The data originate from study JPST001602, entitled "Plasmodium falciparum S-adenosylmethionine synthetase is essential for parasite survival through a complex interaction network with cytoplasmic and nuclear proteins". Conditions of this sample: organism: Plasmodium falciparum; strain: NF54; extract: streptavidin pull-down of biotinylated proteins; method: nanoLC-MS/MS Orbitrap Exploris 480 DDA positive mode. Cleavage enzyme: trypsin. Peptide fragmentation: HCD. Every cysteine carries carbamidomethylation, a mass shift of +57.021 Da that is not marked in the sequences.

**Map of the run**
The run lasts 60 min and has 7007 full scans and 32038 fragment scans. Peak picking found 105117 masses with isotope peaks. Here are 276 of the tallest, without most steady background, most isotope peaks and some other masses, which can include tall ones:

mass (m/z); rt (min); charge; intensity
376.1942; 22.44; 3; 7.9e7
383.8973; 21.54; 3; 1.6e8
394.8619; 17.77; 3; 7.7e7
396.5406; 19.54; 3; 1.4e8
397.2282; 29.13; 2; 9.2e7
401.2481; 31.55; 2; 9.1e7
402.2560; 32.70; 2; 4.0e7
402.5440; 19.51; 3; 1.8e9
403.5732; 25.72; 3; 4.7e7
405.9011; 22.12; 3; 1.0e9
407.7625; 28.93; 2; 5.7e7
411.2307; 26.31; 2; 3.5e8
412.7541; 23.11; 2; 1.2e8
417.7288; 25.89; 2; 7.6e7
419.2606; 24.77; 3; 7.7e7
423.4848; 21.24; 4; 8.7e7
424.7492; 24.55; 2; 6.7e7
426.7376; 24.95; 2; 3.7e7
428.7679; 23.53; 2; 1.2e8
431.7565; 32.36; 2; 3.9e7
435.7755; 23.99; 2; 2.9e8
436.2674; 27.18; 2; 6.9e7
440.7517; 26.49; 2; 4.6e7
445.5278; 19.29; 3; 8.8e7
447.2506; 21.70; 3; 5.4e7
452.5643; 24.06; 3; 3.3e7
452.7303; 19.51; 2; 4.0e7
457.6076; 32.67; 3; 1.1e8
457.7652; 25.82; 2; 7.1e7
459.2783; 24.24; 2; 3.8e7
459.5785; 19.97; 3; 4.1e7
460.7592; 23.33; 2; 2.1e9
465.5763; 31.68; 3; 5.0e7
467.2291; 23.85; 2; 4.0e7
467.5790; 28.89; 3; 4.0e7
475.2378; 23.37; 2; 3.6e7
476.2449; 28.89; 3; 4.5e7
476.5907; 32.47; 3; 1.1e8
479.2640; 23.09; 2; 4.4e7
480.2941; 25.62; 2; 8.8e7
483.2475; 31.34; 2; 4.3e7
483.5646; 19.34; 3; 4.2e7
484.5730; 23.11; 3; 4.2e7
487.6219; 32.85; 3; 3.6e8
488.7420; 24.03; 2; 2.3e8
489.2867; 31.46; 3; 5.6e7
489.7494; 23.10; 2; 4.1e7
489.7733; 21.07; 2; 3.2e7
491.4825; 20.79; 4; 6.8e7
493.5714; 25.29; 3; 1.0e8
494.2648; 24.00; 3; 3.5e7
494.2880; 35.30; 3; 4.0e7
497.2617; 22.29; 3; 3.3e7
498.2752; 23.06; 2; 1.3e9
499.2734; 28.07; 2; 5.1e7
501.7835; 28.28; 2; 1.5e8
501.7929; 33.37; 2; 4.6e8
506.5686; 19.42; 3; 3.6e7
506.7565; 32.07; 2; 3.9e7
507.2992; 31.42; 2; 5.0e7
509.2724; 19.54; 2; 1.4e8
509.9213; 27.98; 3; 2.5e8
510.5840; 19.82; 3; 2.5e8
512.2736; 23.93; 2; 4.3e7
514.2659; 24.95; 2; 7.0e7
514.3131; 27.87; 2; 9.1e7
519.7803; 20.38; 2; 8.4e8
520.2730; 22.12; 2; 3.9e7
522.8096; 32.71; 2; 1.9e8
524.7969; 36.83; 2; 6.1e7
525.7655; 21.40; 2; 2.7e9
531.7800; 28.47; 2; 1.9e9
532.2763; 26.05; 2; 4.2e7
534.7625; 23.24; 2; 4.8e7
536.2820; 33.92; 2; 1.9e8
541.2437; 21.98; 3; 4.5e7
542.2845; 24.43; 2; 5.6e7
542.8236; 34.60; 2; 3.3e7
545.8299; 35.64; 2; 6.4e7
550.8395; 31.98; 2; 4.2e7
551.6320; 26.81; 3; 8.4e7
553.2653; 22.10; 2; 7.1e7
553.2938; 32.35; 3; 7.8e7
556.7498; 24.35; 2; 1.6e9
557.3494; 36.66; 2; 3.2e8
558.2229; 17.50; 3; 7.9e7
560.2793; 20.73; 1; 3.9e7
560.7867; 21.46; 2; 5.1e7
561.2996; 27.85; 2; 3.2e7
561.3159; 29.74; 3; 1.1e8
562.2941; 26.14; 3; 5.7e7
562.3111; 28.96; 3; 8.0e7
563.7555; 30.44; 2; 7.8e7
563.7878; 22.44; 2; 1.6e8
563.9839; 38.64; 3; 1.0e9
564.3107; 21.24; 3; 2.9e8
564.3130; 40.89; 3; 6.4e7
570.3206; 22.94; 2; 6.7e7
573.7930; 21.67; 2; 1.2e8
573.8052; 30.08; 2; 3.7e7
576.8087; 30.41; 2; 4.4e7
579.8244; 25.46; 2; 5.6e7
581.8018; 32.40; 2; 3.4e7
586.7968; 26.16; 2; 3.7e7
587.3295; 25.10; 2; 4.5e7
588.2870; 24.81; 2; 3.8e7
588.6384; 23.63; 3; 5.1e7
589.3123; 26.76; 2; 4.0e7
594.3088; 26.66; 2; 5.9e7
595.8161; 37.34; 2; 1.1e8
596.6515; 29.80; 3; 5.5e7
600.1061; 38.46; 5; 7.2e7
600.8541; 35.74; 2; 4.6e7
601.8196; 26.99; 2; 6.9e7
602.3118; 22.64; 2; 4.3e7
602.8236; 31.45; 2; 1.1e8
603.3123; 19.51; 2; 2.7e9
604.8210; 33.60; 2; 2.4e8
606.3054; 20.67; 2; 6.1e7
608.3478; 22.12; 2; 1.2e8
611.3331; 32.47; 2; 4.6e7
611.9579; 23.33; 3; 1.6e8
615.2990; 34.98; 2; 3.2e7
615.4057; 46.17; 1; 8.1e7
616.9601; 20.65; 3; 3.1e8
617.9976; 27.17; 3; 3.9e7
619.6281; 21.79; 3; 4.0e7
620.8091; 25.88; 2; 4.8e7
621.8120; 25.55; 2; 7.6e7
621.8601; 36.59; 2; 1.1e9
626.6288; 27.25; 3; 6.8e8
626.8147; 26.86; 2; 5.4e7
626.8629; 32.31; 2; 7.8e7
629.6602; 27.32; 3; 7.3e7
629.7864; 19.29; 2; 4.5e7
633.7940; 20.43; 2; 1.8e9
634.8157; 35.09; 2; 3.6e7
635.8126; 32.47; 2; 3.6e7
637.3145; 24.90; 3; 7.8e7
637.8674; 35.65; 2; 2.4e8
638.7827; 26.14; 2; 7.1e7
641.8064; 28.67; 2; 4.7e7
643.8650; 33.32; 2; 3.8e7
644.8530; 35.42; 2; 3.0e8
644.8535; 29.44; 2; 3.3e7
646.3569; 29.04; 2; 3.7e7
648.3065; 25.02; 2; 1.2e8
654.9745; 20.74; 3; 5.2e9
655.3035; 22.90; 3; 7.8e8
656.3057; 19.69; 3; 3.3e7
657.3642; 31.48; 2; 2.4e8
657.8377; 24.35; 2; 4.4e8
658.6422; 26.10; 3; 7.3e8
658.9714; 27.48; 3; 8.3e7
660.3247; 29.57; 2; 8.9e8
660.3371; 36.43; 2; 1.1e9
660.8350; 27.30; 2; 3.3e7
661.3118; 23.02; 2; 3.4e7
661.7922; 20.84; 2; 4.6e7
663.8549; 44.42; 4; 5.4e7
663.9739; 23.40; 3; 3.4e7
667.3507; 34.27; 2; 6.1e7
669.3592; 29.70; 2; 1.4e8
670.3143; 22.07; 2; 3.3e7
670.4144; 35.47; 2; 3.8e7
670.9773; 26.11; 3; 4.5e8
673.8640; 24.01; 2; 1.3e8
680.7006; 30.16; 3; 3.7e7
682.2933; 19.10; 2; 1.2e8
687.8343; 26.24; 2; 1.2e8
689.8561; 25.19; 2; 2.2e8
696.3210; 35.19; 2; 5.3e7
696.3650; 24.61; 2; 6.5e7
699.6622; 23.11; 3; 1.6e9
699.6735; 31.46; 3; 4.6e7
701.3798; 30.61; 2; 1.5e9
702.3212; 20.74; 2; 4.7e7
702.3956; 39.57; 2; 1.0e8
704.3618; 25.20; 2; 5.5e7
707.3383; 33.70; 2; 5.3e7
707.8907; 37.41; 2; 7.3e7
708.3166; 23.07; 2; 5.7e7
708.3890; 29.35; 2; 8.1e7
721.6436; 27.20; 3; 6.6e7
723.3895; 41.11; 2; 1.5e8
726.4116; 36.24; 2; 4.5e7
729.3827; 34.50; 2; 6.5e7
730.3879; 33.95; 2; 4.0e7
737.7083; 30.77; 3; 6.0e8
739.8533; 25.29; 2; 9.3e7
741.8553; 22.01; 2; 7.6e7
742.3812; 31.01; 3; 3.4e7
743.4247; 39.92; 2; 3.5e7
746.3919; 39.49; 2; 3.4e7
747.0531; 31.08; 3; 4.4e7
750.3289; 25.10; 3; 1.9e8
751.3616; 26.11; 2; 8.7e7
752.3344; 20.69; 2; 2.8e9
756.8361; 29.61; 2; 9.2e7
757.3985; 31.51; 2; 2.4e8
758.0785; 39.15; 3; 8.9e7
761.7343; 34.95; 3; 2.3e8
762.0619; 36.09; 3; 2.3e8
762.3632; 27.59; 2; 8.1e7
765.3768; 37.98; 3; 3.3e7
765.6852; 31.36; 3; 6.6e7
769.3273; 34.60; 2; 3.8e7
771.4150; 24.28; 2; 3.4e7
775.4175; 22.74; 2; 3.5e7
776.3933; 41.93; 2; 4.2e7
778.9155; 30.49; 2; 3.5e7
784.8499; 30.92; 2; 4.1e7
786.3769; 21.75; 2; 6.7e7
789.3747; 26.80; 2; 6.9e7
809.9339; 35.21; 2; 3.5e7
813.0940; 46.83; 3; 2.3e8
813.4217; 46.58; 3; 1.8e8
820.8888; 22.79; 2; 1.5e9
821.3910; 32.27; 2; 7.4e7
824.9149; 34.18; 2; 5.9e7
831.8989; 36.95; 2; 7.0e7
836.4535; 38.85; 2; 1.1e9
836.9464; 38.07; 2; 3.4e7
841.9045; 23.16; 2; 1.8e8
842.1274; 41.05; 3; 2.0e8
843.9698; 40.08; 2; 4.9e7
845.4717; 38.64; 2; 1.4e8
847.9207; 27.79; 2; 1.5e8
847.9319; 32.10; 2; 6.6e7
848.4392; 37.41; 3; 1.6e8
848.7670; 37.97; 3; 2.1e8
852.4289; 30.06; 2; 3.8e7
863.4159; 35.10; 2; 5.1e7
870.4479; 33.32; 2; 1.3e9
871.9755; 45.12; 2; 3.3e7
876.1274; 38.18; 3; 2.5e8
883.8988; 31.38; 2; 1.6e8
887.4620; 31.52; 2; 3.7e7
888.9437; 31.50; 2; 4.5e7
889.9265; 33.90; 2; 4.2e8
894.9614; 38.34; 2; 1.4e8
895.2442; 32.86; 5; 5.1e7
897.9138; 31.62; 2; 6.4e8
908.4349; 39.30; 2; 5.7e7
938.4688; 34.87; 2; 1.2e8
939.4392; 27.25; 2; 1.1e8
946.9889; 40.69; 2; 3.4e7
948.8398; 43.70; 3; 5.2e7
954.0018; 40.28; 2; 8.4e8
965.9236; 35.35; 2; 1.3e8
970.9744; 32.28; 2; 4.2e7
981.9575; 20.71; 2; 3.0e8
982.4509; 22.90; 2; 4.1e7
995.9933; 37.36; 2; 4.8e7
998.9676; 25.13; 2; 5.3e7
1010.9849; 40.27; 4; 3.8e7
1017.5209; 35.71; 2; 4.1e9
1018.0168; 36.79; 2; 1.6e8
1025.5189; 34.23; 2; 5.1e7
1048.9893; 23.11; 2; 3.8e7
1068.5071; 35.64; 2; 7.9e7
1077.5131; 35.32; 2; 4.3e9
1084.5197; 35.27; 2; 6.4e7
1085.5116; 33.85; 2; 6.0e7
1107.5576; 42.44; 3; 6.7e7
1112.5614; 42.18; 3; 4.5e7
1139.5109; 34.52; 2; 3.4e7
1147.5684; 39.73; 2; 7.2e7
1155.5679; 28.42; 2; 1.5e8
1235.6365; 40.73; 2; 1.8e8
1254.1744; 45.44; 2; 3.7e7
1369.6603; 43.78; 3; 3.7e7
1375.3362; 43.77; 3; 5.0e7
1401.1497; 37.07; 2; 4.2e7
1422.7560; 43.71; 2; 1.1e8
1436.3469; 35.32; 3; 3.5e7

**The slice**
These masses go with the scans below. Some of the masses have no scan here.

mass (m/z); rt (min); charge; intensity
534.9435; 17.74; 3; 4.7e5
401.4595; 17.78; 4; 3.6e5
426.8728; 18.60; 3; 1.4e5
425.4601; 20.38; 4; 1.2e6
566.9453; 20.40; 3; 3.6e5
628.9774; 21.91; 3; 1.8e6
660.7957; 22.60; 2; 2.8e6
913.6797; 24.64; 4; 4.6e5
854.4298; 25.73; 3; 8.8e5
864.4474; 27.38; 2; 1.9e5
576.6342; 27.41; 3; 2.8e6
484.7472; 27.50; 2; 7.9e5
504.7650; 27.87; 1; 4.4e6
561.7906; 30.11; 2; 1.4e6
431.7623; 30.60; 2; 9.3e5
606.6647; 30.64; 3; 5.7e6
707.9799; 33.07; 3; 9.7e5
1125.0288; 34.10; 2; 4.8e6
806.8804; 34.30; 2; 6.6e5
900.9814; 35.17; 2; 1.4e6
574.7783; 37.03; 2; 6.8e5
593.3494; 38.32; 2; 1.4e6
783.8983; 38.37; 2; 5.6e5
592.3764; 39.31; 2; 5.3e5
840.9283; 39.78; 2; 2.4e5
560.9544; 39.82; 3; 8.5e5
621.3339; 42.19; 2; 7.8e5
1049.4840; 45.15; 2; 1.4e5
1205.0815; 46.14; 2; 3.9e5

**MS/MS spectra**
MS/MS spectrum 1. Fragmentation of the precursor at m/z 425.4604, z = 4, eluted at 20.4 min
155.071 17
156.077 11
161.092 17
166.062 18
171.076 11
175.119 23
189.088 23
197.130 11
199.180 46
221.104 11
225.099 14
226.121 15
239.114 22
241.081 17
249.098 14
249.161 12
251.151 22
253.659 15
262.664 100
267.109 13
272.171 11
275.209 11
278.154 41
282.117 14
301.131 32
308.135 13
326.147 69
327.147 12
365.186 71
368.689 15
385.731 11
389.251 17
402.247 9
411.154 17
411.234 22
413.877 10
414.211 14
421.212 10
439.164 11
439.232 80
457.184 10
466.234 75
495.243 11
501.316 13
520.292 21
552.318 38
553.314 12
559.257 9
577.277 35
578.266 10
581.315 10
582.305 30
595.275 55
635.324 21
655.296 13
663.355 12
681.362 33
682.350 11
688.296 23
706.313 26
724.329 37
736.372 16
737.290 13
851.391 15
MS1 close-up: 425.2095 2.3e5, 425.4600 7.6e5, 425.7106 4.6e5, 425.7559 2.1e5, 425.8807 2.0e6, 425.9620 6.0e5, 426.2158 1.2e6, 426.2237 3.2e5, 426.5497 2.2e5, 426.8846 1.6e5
Possible identities:
1. IIYHSSFDTDMNKK	very likely
Ion assignments:
199.180  a2
275.209  y2
368.689  y6 2+
389.251  y3
520.292  y4
635.324  y5
655.296  y11 2+
736.372  y6
851.391  y7

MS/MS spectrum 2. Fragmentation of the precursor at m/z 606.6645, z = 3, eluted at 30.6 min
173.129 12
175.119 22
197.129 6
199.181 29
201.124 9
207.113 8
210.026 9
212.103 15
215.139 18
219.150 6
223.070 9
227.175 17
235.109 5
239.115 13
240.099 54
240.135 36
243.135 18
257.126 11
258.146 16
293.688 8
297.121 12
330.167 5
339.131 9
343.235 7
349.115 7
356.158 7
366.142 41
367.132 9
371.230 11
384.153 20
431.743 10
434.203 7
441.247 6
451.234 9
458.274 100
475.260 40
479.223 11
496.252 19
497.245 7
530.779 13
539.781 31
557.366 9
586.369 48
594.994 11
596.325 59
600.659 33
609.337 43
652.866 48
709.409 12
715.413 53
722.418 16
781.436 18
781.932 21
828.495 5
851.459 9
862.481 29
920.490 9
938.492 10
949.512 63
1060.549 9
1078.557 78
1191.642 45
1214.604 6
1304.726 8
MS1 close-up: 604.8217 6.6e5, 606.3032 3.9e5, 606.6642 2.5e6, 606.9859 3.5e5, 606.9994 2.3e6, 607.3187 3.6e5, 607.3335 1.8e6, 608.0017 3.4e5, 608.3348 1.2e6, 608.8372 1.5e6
Possible identities:
1. QQGSLIIESFEKPSVR	near certain
Ion assignments:
173.129  SL-CO internal
175.119  y1
199.181  LI-CO internal
201.124  SL internal
207.113  SF-CO internal
215.139  IE-CO internal
227.175  LI internal
235.109  SF internal
239.115  b2-H2O
240.099  b2-NH3
240.135  EK-H2O internal
243.135  IE internal
257.126  b2
258.146  EK internal
293.688  y5 2+
297.121  b3-NH3
330.167  IES internal
371.230  GSLI internal
384.153  b4-NH3
431.743  y7 2+
441.247  y4-NH3
458.274  y4
475.260  y8 2+
496.252  b5-H2O
530.779  y9-H2O 2+
539.781  y9 2+
586.369  y5
596.325  y10 2+
600.659  prec-H2O 3+
609.337  b6-H2O
652.866  y11 2+
709.409  y12 2+
715.413  y6
722.418  b7-H2O
781.436  y14 2+
781.932  y14 2+ isotope
851.459  b8-H2O
862.481  y7
938.492  b9-H2O
949.512  y8
1060.549  y9-H2O
1078.557  y9
1191.642  y10
1214.604  b11-H2O
1304.726  y11

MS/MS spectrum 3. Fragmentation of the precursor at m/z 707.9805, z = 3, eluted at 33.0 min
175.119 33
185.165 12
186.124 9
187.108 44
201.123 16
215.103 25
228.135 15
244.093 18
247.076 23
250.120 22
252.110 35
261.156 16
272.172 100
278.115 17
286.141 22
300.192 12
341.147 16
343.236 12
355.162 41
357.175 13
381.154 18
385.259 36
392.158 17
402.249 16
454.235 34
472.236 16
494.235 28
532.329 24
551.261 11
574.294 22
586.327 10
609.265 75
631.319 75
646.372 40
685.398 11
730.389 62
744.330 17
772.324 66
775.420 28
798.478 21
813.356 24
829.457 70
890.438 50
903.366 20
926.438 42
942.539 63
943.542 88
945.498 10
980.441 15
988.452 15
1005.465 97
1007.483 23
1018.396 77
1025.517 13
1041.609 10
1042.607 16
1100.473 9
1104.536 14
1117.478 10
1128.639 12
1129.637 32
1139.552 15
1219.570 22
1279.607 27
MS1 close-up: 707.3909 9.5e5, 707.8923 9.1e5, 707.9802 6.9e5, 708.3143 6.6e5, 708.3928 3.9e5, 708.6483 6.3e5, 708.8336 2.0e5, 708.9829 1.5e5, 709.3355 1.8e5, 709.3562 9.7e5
Possible identities:
1. HNEIDYMDVDDENFLPR	near certain
Ion assignments:
175.119  y1
187.108  DV-CO internal
215.103  DV internal
244.093  NE internal
247.076  MD internal
252.110  b2
272.172  y2
357.175  NEI internal
381.154  b3
385.259  y3
494.235  b4
532.329  y4
609.265  b5
646.372  y5
744.330  a6
772.324  b6
775.420  y6
890.438  y7
903.366  b7
988.452  y8-NH3
1005.465  y8
1018.396  b8
1104.536  y9
1117.478  b9
1219.570  y10
Another precursor seems to contribute: DGISVIVVGGDINR [z=2] - b3 286.141, y3 402.249, y5 574.294, y6 631.319, y7 730.389, y8 829.457, y9 942.539, y10 1041.609, y11 1128.639

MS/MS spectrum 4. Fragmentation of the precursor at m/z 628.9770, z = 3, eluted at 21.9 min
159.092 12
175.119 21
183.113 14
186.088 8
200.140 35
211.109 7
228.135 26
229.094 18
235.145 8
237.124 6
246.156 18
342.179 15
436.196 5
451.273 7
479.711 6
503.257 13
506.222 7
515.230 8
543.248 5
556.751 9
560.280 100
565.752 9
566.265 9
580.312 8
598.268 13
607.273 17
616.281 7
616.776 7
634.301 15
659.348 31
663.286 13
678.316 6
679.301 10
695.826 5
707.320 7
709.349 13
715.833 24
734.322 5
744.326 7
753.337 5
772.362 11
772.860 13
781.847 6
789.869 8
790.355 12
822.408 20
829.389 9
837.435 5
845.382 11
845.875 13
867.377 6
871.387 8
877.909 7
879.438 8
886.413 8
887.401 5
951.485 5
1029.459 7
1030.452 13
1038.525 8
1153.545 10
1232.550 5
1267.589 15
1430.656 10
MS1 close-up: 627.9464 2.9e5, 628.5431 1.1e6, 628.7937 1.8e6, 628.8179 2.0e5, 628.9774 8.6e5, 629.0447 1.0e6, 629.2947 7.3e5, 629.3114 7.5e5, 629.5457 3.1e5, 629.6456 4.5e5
Possible identities:
1. INNLYNDSNKEEYIR	near certain
Ion assignments:
175.119  y1
200.140  a2
211.109  b2-NH3
228.135  b2
342.179  b3
451.273  y3
506.222  LYND internal
580.312  y4
634.301  y10 2+
707.320  y11-NH3 2+
709.349  y5
715.833  y11 2+
772.362  y12 2+
772.860  y12 2+ isotope
790.355  b13-H2O 2+
829.389  y13 2+
837.435  y6
877.909  y14-NH3 2+
886.413  y14 2+
951.485  y7
1030.452  b9-H2O
1038.525  y8
1153.545  y9
1267.589  y10
1430.656  y11

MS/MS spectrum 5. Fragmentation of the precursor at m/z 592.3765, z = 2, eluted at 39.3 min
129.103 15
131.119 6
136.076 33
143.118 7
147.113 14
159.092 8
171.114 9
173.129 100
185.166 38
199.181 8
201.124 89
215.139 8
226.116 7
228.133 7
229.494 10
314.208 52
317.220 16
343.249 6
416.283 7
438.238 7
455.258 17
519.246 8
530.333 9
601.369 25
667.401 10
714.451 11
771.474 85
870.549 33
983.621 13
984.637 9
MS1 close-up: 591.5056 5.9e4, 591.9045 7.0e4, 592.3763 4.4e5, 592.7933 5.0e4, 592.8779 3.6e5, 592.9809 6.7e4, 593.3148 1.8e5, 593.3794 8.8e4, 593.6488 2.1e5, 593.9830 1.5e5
Possible identities:
1. SILVGIANVLGK	near certain
Ion assignments:
129.103  y1-H2O
143.118  GI-CO internal
147.113  y1
171.114  GI internal
173.129  a2
201.124  b2
314.208  b3
317.220  y3
416.283  y4
530.333  y5
601.369  y6
714.451  y7
771.474  y8
870.549  y9
983.621  y10

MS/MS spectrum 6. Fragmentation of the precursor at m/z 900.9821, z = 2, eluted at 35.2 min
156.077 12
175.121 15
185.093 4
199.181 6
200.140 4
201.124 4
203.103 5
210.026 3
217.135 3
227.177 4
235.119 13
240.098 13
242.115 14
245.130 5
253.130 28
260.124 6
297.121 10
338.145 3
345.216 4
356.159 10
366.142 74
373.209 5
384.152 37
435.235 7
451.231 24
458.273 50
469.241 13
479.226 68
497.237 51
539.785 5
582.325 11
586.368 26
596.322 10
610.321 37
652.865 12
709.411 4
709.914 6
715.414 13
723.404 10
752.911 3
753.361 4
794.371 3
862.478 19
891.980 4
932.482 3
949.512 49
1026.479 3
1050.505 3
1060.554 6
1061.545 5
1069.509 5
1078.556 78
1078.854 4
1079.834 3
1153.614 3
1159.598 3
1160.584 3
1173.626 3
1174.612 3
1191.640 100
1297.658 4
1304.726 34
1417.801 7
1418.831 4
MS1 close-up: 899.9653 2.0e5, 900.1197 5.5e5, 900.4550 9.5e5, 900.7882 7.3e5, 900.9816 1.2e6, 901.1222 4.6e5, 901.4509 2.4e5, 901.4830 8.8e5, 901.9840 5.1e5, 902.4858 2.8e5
Against scan 2, this peptide measures about 17.02 Da lighter. The peaks in common include scan 2's y8, y9, y9 2+, y10, y10 2+, y11, y11 2+ and y12 2+. Moved by the same mass: that scan's b2 to 240.098.
Possible identities:
1. (-17.03)-QQGSLIIESFEKPSVR	near certain
Ion assignments:
175.121  y1
185.093  PS internal
199.181  LI-CO internal
201.124  SL internal
227.177  LI internal
240.098  b2
297.121  b3
356.159  a4
366.142  b4-H2O
384.152  b4
458.273  y4
469.241  a5
479.226  b5-H2O
497.237  b5
539.785  y9 2+
582.325  a6
586.368  y5
596.322  y10 2+
610.321  b6
652.865  y11 2+
709.411  y12 2+
709.914  y12 2+ isotope
715.414  y6
723.404  b7
862.478  y7
891.980  prec-H2O 2+
932.482  y8-NH3
949.512  y8
1060.554  y9-H2O
1078.556  y9
1173.626  y10-H2O
1174.612  y10-NH3
1191.640  y10
1304.726  y11
1417.801  y12

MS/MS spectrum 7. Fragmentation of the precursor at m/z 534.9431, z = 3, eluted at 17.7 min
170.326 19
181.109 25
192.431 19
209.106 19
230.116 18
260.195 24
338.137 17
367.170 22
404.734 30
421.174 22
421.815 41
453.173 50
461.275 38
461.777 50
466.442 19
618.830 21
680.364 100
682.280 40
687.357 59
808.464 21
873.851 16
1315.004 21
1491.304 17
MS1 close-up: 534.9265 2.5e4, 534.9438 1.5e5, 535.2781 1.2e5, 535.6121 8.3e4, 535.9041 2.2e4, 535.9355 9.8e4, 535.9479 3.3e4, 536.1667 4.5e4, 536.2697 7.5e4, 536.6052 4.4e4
Possible identities:
1. TQHAEDIKYEQLK	near certain
Ion assignments:
181.109  HA-CO internal
209.106  HA internal
230.116  b2
260.195  y2
367.170  b3
404.734  y6 2+
421.174  YEQ internal
453.173  HAED internal
461.275  y7 2+
618.830  y10 2+
680.364  y5
682.280  b6
687.357  y11 2+
808.464  y6

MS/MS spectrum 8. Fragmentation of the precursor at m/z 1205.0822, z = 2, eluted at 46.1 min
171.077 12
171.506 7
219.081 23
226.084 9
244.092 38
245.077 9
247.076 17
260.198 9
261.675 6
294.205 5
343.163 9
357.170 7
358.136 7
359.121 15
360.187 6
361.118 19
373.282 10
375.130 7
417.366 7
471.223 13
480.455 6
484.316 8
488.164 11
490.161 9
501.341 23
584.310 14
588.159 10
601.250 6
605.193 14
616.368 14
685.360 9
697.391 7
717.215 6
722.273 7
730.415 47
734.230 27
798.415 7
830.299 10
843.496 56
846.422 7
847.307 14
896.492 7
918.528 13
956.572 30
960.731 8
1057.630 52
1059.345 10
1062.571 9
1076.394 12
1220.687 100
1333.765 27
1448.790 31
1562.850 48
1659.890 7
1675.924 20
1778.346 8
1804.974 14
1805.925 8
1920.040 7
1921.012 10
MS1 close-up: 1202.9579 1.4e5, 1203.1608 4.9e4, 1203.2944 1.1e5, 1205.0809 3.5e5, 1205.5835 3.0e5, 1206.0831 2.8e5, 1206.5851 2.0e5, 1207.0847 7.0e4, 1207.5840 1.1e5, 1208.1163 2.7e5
Possible identities:
1. DMNEDELNDIYTLLNDQIIK	near certain
Ion assignments:
219.081  a2
226.084  NE-H2O internal
244.092  NE internal
245.077  ED internal
247.076  b2
260.198  y2
343.163  LND internal
358.136  NDQ internal
359.121  NED internal
361.118  b3
373.282  y3
471.223  LNDQ internal
484.316  y4-NH3
488.164  NEDE internal
490.161  b4
501.341  y4
588.159  b5-NH3
605.193  b5
616.368  y5
717.215  b6-NH3
730.415  y6
734.230  b6
830.299  b7-NH3
843.496  y7
847.307  b7
956.572  y8
1057.630  y9
1059.345  b9-NH3
1076.394  b9
1220.687  y10
1333.765  y11
1448.790  y12
1562.850  y13
1675.924  y14
1804.974  y15

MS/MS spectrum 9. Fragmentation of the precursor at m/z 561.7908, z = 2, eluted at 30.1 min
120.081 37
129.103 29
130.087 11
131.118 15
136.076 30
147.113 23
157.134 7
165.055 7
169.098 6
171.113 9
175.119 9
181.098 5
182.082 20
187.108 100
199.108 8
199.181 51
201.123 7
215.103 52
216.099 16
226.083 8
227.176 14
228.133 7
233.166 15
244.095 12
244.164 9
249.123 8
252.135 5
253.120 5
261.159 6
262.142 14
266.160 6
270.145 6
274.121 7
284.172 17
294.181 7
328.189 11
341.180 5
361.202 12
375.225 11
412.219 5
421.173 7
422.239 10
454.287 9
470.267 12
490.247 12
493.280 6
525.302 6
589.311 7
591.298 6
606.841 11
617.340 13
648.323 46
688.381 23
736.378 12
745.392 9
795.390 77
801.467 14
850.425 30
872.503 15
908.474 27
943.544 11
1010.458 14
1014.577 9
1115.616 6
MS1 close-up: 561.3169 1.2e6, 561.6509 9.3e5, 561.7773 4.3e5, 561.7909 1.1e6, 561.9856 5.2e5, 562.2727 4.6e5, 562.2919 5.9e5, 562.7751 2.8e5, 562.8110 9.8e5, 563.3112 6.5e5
Possible identities:
1. DVIFGTDLDK	near certain
Ion assignments:
120.081  imm(F)
129.103  y1-H2O
130.087  y1-NH3
147.113  y1
187.108  a2
215.103  b2
233.166  IF-CO internal
261.159  IF internal
262.142  y2
328.189  b3
375.225  y3
421.173  FGTD internal
490.247  y4
591.298  y5
648.323  y6
795.390  y7
908.474  y8
Another precursor seems to contribute: IINEPTAAAIAYGLHK [z=3] - b2 227.176, y2 284.172, y5 617.340, y6 688.381, y7 801.467, y8 872.503, y9 943.544, y10 1014.577, y11 1115.616

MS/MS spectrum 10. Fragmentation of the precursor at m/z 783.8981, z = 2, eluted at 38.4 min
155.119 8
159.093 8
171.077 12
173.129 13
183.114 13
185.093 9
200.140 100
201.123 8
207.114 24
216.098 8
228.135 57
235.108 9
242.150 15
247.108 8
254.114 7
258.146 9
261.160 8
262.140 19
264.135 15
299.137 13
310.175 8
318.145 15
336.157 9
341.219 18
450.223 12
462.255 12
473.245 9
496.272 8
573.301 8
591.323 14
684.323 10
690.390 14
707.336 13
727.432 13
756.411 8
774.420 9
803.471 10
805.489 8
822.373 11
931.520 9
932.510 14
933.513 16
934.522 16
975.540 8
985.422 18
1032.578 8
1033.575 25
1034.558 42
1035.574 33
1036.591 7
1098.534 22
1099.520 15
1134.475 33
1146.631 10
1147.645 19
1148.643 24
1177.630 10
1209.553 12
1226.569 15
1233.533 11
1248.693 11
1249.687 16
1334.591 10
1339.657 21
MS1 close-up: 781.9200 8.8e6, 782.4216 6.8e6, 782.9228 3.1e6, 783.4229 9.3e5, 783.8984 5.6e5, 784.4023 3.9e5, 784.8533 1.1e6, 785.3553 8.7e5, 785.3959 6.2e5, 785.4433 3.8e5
Possible identities:
1. NIIQLYDSFYYK	near certain
Ion assignments:
200.140  a2
228.135  b2
310.175  y2
341.219  b3
473.245  y3
707.336  y5
822.373  y6
985.422  y7
1098.534  y8
1209.553  y9-NH3
1226.569  y9
1339.657  y10
Another precursor seems to contribute: SFTVGDMFSFTSDK [z=2] - b2 235.108, y2 262.140, b3 336.157, y4 450.223, y6 684.323, y10 1134.475, y12 1334.591

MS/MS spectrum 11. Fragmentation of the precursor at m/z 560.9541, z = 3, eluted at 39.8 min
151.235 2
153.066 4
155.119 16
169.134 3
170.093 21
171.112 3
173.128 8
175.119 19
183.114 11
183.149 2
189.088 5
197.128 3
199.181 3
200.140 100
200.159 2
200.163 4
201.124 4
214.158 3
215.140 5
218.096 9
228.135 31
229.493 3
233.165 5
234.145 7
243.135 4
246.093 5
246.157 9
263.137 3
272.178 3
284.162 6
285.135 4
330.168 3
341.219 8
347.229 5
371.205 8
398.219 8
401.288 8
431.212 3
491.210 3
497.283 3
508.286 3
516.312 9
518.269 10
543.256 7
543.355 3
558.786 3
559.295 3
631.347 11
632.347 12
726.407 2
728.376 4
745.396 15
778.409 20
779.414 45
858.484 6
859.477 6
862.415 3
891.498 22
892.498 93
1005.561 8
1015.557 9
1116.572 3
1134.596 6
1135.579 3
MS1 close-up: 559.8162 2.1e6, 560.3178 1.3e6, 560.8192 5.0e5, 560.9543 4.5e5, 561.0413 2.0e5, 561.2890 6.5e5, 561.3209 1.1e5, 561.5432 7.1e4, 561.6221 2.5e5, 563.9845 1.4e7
Possible identities:
1. NMTSLEFLNIFHSK	very likely
Ion assignments:
218.096  a2
234.145  y2
246.093  b2
371.205  y3
518.269  y4
558.786  y9-H2O 2+
559.295  y9-NH3 2+
631.347  y5
728.376  y6-NH3
745.396  y6
858.484  y7
1005.561  y8
1116.572  y9-H2O
1134.596  y9
Another precursor seems to contribute: NILFDDLLR [z=2] - y1 175.119, b2 228.135, b3 341.219, y3 401.288, y4 516.312, y6 778.409, y7 891.498

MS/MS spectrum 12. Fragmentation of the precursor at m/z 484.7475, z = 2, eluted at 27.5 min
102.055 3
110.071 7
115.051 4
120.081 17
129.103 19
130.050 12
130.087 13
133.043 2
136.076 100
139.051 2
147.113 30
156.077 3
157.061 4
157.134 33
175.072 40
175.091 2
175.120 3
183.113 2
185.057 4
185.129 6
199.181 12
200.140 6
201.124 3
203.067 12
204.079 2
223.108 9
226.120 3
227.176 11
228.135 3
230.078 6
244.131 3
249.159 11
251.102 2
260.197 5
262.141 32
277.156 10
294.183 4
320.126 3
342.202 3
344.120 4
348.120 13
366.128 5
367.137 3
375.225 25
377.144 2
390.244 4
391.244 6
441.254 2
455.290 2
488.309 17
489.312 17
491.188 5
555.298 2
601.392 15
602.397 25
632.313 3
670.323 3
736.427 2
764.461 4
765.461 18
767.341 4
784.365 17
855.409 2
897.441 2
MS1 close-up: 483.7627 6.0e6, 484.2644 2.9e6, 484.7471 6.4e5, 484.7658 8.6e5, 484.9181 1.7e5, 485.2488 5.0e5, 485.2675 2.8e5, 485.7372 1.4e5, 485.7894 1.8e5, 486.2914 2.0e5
Possible identities:
1. ALNDNFFK	near certain
Ion assignments:
120.081  imm(F)
129.103  y1-H2O
130.087  y1-NH3
147.113  y1
157.134  a2
185.129  b2
277.156  y2-NH3
294.183  y2
344.120  NDN internal
441.254  y3
491.188  NDNF internal
555.298  y4
670.323  y5
767.341  y6-NH3
784.365  y6
897.441  y7

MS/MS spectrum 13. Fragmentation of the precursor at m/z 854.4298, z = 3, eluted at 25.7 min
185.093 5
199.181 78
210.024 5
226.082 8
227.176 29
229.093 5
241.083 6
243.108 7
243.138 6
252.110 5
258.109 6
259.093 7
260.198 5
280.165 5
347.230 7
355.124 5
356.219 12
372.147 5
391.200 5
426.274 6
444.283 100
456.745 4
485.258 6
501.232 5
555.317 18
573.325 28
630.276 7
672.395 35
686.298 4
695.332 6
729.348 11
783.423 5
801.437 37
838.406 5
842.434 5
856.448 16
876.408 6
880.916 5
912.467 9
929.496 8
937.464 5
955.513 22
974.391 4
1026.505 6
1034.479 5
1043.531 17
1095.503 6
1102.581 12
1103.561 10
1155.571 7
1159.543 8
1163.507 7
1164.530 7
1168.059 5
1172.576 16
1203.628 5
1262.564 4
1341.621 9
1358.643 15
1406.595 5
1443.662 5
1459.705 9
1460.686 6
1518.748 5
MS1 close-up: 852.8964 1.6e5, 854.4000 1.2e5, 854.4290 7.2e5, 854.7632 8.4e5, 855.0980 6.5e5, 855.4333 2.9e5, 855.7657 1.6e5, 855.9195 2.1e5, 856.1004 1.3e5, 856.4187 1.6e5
Possible identities:
1. IIEENKEVFTGEENQEVEPSIK	near certain
Ion assignments:
185.093  PS internal
199.181  a2
227.176  b2
241.083  EE-H2O internal
243.108  NQ internal
258.109  QE internal
259.093  EE internal
260.198  y2
347.230  y3
356.219  b3
426.274  y4-H2O
444.283  y4
485.258  b4
501.232  EENK internal
555.317  y5-H2O
573.325  y5
672.395  y6
783.423  y7-H2O
801.437  y7
856.448  b7
880.916  b15 2+
912.467  y8-NH3
929.496  y8
955.513  b8
1026.505  y9-NH3
1043.531  y9
1102.581  b9
1159.543  y20-NH3 2+
1168.059  y20 2+
1172.576  y10
1203.628  b10
1341.621  y12-NH3
1358.643  y12
1459.705  y13
1518.748  b13

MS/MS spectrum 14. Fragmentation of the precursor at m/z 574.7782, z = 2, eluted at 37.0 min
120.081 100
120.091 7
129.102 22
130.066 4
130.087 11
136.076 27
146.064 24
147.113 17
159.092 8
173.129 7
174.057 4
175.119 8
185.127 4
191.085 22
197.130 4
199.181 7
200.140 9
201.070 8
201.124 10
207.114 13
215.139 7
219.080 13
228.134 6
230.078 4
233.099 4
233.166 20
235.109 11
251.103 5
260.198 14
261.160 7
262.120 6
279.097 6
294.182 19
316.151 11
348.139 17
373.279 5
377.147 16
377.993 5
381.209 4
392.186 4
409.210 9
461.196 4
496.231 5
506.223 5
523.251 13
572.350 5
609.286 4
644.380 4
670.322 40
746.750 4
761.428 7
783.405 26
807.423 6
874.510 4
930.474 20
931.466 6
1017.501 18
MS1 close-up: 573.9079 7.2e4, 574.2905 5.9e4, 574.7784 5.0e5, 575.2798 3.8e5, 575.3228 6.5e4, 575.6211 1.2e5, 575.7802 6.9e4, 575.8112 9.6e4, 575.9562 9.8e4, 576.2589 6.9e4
Possible identities:
1. MSFIFNDFK	near certain
Ion assignments:
120.081  imm(F)
129.102  y1-H2O
130.087  y1-NH3
147.113  y1
191.085  a2
201.070  b2-H2O
207.114  SF-CO internal
219.080  b2
230.078  ND internal
233.166  FI-CO internal
235.109  SF internal
261.160  FI internal
262.120  FN internal
294.182  y2
348.139  b3-H2O
377.147  FND internal
392.186  y3-NH3
409.210  y3
506.223  y4-NH3
523.251  y4
670.322  y5
783.405  y6
930.474  y7
1017.501  y8

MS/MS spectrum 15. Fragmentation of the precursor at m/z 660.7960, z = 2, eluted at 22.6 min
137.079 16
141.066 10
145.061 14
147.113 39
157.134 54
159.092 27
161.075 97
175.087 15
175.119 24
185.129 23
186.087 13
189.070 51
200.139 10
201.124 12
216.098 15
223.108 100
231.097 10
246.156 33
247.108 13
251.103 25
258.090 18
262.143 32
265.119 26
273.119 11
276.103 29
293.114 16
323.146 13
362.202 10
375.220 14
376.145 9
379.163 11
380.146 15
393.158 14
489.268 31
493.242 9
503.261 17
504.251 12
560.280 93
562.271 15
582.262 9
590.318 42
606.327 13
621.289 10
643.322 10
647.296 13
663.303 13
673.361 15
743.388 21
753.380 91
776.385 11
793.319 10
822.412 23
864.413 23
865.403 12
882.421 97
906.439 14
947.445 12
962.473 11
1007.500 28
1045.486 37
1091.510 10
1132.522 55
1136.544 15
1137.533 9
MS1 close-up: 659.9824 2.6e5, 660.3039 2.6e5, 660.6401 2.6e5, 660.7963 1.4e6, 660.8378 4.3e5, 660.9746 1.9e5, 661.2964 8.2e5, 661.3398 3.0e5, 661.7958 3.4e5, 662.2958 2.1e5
Possible identities:
1. GMSYEYTNIDK	near certain
Ion assignments:
147.113  y1
161.075  a2
189.070  b2
216.098  TN internal
223.108  SY-CO internal
247.108  YT-H2O internal
251.103  SY internal
258.090  b3-H2O
262.143  y2
265.119  YT internal
276.103  b3
293.114  YE internal
375.220  y3
379.163  YTN internal
380.146  SYE internal
489.268  y4
590.318  y5
753.380  y6
864.413  y7-H2O
865.403  y7-NH3
882.421  y7
1045.486  y8
1132.522  y9

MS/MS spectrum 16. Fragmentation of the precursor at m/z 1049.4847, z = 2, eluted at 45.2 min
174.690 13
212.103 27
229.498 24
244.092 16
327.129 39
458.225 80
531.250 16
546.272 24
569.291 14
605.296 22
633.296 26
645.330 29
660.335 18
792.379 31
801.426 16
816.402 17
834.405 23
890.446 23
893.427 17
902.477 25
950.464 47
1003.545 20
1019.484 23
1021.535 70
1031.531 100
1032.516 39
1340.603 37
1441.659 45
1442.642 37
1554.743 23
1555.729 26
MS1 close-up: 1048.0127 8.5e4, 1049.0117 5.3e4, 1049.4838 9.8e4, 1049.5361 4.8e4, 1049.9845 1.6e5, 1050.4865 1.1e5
Possible identities: no confident match

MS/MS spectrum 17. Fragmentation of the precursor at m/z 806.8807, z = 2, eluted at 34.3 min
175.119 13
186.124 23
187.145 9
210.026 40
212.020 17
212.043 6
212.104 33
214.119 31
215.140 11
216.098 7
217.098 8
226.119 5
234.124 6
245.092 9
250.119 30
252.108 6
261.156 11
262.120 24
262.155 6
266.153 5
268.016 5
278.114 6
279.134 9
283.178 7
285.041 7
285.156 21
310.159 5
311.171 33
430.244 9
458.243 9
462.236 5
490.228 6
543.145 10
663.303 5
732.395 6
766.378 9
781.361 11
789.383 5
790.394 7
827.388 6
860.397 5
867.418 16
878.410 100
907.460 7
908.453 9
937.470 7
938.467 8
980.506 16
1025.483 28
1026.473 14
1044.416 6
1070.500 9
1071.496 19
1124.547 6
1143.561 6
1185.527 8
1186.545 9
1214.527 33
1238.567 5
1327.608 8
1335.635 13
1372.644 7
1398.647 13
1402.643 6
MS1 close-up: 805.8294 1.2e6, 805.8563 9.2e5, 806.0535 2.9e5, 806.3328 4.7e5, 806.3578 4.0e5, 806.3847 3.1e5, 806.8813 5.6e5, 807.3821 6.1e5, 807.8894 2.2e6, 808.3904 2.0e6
Possible identities:
1. NYPNVFPPFTCEK	near certain
Ion assignments:
250.119  a2
278.114  b2
311.171  PNV internal
458.243  PNVF internal
781.361  y6
860.397  y7-H2O
878.410  y7
1025.483  y8
1124.547  y9
1238.567  y10
1335.635  y11

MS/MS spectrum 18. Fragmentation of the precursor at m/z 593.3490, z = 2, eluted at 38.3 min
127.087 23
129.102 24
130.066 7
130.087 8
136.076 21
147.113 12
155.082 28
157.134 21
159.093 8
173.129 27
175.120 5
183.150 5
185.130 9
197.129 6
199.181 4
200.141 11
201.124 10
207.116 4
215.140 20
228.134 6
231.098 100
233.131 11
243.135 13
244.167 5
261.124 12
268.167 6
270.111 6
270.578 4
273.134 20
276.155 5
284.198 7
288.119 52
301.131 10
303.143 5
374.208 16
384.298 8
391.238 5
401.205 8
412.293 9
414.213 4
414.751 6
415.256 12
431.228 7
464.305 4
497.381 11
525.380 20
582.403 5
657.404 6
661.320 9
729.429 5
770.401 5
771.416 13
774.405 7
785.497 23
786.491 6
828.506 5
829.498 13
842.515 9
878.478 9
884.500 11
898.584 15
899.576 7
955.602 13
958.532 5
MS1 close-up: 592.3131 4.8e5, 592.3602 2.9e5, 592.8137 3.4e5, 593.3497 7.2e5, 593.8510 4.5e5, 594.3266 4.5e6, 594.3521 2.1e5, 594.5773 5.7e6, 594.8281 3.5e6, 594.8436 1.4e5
Possible identities:
1. KLGILPYLGPD	near certain
Ion assignments:
136.076  imm(Y)
231.098  y2
268.167  LGP internal
270.111  y3-H2O
284.198  LGI internal
288.119  y3
374.208  LPY internal
384.298  a4
401.205  y4
412.293  b4
431.228  PYLG internal
497.381  a5
525.380  b5
661.320  y6
774.405  y7
785.497  b7
898.584  b8
955.602  b9

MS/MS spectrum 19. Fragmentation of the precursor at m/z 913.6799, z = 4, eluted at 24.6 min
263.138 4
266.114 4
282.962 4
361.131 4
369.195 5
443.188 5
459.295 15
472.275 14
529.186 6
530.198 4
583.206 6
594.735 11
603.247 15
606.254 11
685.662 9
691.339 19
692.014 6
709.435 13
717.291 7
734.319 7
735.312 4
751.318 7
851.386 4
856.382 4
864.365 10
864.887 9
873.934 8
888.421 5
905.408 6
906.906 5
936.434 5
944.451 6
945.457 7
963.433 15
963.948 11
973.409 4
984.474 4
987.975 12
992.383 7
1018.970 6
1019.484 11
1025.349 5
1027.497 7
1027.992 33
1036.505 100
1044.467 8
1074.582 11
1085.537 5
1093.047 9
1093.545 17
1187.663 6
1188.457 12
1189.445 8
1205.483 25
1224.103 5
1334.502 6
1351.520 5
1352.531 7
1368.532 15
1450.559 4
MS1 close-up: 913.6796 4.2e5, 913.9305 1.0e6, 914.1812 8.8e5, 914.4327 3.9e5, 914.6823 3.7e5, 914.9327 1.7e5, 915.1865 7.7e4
Possible identities:
1. NVDNYQNNNEYVIPSNDDNNQINNHHINVVK	very likely
Ion assignments:
263.138  YV internal
443.188  b4
459.295  y4
529.186  PSNDD internal
606.254  b5
691.339  y18 3+
709.435  y6
717.291  b6-NH3
734.319  b6
944.451  y16 2+
987.975  y17 2+
1027.497  y18-H2O 2+
1027.992  y18-NH3 2+
1036.505  y18 2+
1074.582  y9
1093.047  y19 2+
1093.545  y19 2+ isotope
1187.663  y10
1188.457  b10-NH3
1205.483  b10
1224.103  y21 2+
1351.520  b11-NH3
1352.531  b11-NH3 isotope
1368.532  b11
1450.559  b12-NH3

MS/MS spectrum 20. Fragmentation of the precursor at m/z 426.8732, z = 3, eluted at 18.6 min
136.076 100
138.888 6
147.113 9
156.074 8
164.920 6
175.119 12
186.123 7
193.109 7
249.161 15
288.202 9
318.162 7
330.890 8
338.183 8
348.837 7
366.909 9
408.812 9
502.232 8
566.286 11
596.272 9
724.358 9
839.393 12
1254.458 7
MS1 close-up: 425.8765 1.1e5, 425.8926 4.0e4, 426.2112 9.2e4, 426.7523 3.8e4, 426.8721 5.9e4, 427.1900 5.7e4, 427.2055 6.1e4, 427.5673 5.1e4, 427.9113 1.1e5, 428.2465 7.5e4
Possible identities:
1. YLYDKEEYR	near certain
Ion assignments:
136.076  imm(Y)
175.119  y1
249.161  a2
338.183  y2
596.272  y4
724.358  y5
839.393  y6

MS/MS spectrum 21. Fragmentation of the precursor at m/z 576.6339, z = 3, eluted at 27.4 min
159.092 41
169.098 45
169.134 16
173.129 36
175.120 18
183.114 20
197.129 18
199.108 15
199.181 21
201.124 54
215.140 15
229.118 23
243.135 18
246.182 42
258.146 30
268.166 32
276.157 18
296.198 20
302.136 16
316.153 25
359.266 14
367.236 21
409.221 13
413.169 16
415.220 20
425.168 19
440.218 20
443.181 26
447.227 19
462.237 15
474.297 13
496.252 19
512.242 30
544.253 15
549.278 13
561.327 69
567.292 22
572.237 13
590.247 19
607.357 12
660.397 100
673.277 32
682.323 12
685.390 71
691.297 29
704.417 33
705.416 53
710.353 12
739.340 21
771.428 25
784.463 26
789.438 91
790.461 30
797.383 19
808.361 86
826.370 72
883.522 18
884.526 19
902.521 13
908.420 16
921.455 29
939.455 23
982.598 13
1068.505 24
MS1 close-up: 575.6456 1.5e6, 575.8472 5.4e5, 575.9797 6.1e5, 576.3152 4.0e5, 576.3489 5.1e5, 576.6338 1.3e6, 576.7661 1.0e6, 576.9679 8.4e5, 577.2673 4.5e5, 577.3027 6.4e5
Possible identities:
1. GLTHSAN(+0.98)GSLEVSDIVK	near certain
Ion assignments:
173.129  SL-CO internal
183.114  SL-H2O internal
197.129  LT-H2O internal
201.124  SL internal
215.140  LT internal
229.118  EV internal
243.135  LE internal
246.182  y2
258.146  GSL internal
302.136  VSD internal
316.153  EVS internal
359.266  y3
409.221  b4
415.220  VSDI internal
474.297  y4
496.252  b5
549.278  b6-H2O
561.327  y5
567.292  b6
660.397  y6
682.323  b7
739.340  b8
771.428  y7-H2O
789.438  y7
808.361  b9-H2O
826.370  b9
902.521  y8
921.455  b10-H2O
939.455  b10
1068.505  b11

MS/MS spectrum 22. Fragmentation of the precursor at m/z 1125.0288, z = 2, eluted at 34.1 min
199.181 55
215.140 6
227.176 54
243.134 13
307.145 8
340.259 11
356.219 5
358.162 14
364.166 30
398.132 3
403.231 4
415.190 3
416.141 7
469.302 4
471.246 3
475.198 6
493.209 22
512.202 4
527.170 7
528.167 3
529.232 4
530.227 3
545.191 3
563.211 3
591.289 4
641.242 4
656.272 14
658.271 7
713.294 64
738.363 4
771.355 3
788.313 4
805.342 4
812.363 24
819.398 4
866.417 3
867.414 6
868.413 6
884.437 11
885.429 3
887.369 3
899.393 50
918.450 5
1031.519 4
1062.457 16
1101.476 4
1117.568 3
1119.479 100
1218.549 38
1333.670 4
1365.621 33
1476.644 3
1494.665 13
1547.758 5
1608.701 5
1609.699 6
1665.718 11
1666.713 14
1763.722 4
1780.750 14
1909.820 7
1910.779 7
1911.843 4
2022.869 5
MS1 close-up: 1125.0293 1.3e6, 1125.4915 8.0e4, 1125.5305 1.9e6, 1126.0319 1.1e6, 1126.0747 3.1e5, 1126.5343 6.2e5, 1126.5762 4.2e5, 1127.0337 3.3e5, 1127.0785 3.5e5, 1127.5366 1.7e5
Possible identities:
1. LILEDGNEFVGYSVGYEGCK	near certain
Ion assignments:
199.181  a2
215.140  LE-CO internal
227.176  b2
243.134  LE internal
307.145  y2
340.259  b3
356.219  ILE internal
358.162  LED internal
364.166  y3
416.141  EDGN internal
469.302  b4
471.246  ILED internal
475.198  y4-H2O
493.209  y4
656.272  y5
713.294  y6
738.363  b7-NH3
812.363  y7
867.414  b8-NH3
868.413  b8-NH3 isotope
884.437  b8
899.393  y8
1062.457  y9
1101.476  y10-H2O
1119.479  y10
1218.549  y11
1365.621  y12
1476.644  y13-H2O
1494.665  y13
1608.701  y14
1609.699  y14 isotope
1665.718  y15
1666.713  y15 isotope
1763.722  y16-NH3
1780.750  y16
2022.869  y18

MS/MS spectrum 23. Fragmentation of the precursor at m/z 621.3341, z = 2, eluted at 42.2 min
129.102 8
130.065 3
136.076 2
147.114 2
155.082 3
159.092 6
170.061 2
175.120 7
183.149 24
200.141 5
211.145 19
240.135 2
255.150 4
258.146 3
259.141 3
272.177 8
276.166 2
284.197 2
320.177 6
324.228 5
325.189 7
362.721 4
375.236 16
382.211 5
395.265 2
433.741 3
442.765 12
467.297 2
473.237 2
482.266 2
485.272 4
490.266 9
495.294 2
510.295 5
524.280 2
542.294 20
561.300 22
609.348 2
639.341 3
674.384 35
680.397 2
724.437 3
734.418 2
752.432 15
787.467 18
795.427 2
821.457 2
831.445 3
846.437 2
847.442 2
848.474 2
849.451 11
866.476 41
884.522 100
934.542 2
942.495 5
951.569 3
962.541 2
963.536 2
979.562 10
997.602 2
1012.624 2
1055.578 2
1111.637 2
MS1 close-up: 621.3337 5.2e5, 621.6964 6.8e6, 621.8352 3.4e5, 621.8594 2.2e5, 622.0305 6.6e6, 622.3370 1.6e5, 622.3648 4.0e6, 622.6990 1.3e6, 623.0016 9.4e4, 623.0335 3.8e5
Possible identities:
1. WLFDGLSYLK	very likely
Ion assignments:
129.102  y1-H2O
136.076  imm(Y)
147.114  y1
159.092  imm(W)
272.177  a2
510.295  y4
680.397  y6
795.427  y7
942.495  y8
1055.578  y9
Another precursor seems to contribute: KEGGLGPLNIPLLADVTR [z=3] - y1 175.120, b2 258.146, y2 276.166, y3 375.236, b5 485.272, y4 490.266, b6 542.294, y5 561.300, y6 674.384, b8 752.432, y7 787.467, b9 866.476, y8 884.522, b10 979.562, y9 997.602

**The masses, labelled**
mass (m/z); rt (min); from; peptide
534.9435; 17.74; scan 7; TQHAEDIKYEQLK
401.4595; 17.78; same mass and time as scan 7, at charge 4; TQHAEDIKYEQLK
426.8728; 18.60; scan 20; YLYDKEEYR
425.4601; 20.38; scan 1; IIYHSSFDTDMNKK
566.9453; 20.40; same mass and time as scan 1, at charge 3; IIYHSSFDTDMNKK
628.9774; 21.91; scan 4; INNLYNDSNKEEYIR
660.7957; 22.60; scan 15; GMSYEYTNIDK
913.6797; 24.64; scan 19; NVDNYQNNNEYVIPSNDDNNQINNHHINVVK
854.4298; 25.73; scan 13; IIEENKEVFTGEENQEVEPSIK
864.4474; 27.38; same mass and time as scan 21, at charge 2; GLTHSAN(+0.98)GSLEVSDIVK
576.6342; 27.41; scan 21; GLTHSAN(+0.98)GSLEVSDIVK
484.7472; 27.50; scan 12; ALNDNFFK
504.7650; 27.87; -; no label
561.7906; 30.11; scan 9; DVIFGTDLDK
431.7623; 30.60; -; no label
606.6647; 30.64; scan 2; QQGSLIIESFEKPSVR
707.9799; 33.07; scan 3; HNEIDYMDVDDENFLPR
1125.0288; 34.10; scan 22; LILEDGNEFVGYSVGYEGCK
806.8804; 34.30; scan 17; NYPNVFPPFTCEK
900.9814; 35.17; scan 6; (-17.03)-QQGSLIIESFEKPSVR
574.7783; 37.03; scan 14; MSFIFNDFK
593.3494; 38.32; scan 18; KLGILPYLGPD
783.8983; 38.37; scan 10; NIIQLYDSFYYK
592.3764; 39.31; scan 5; SILVGIANVLGK
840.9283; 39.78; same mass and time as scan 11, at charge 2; NMTSLEFLNIFHSK
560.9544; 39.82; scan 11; NMTSLEFLNIFHSK
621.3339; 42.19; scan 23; WLFDGLSYLK
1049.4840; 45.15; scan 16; no label
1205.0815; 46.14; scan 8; DMNEDELNDIYTLLNDQIIK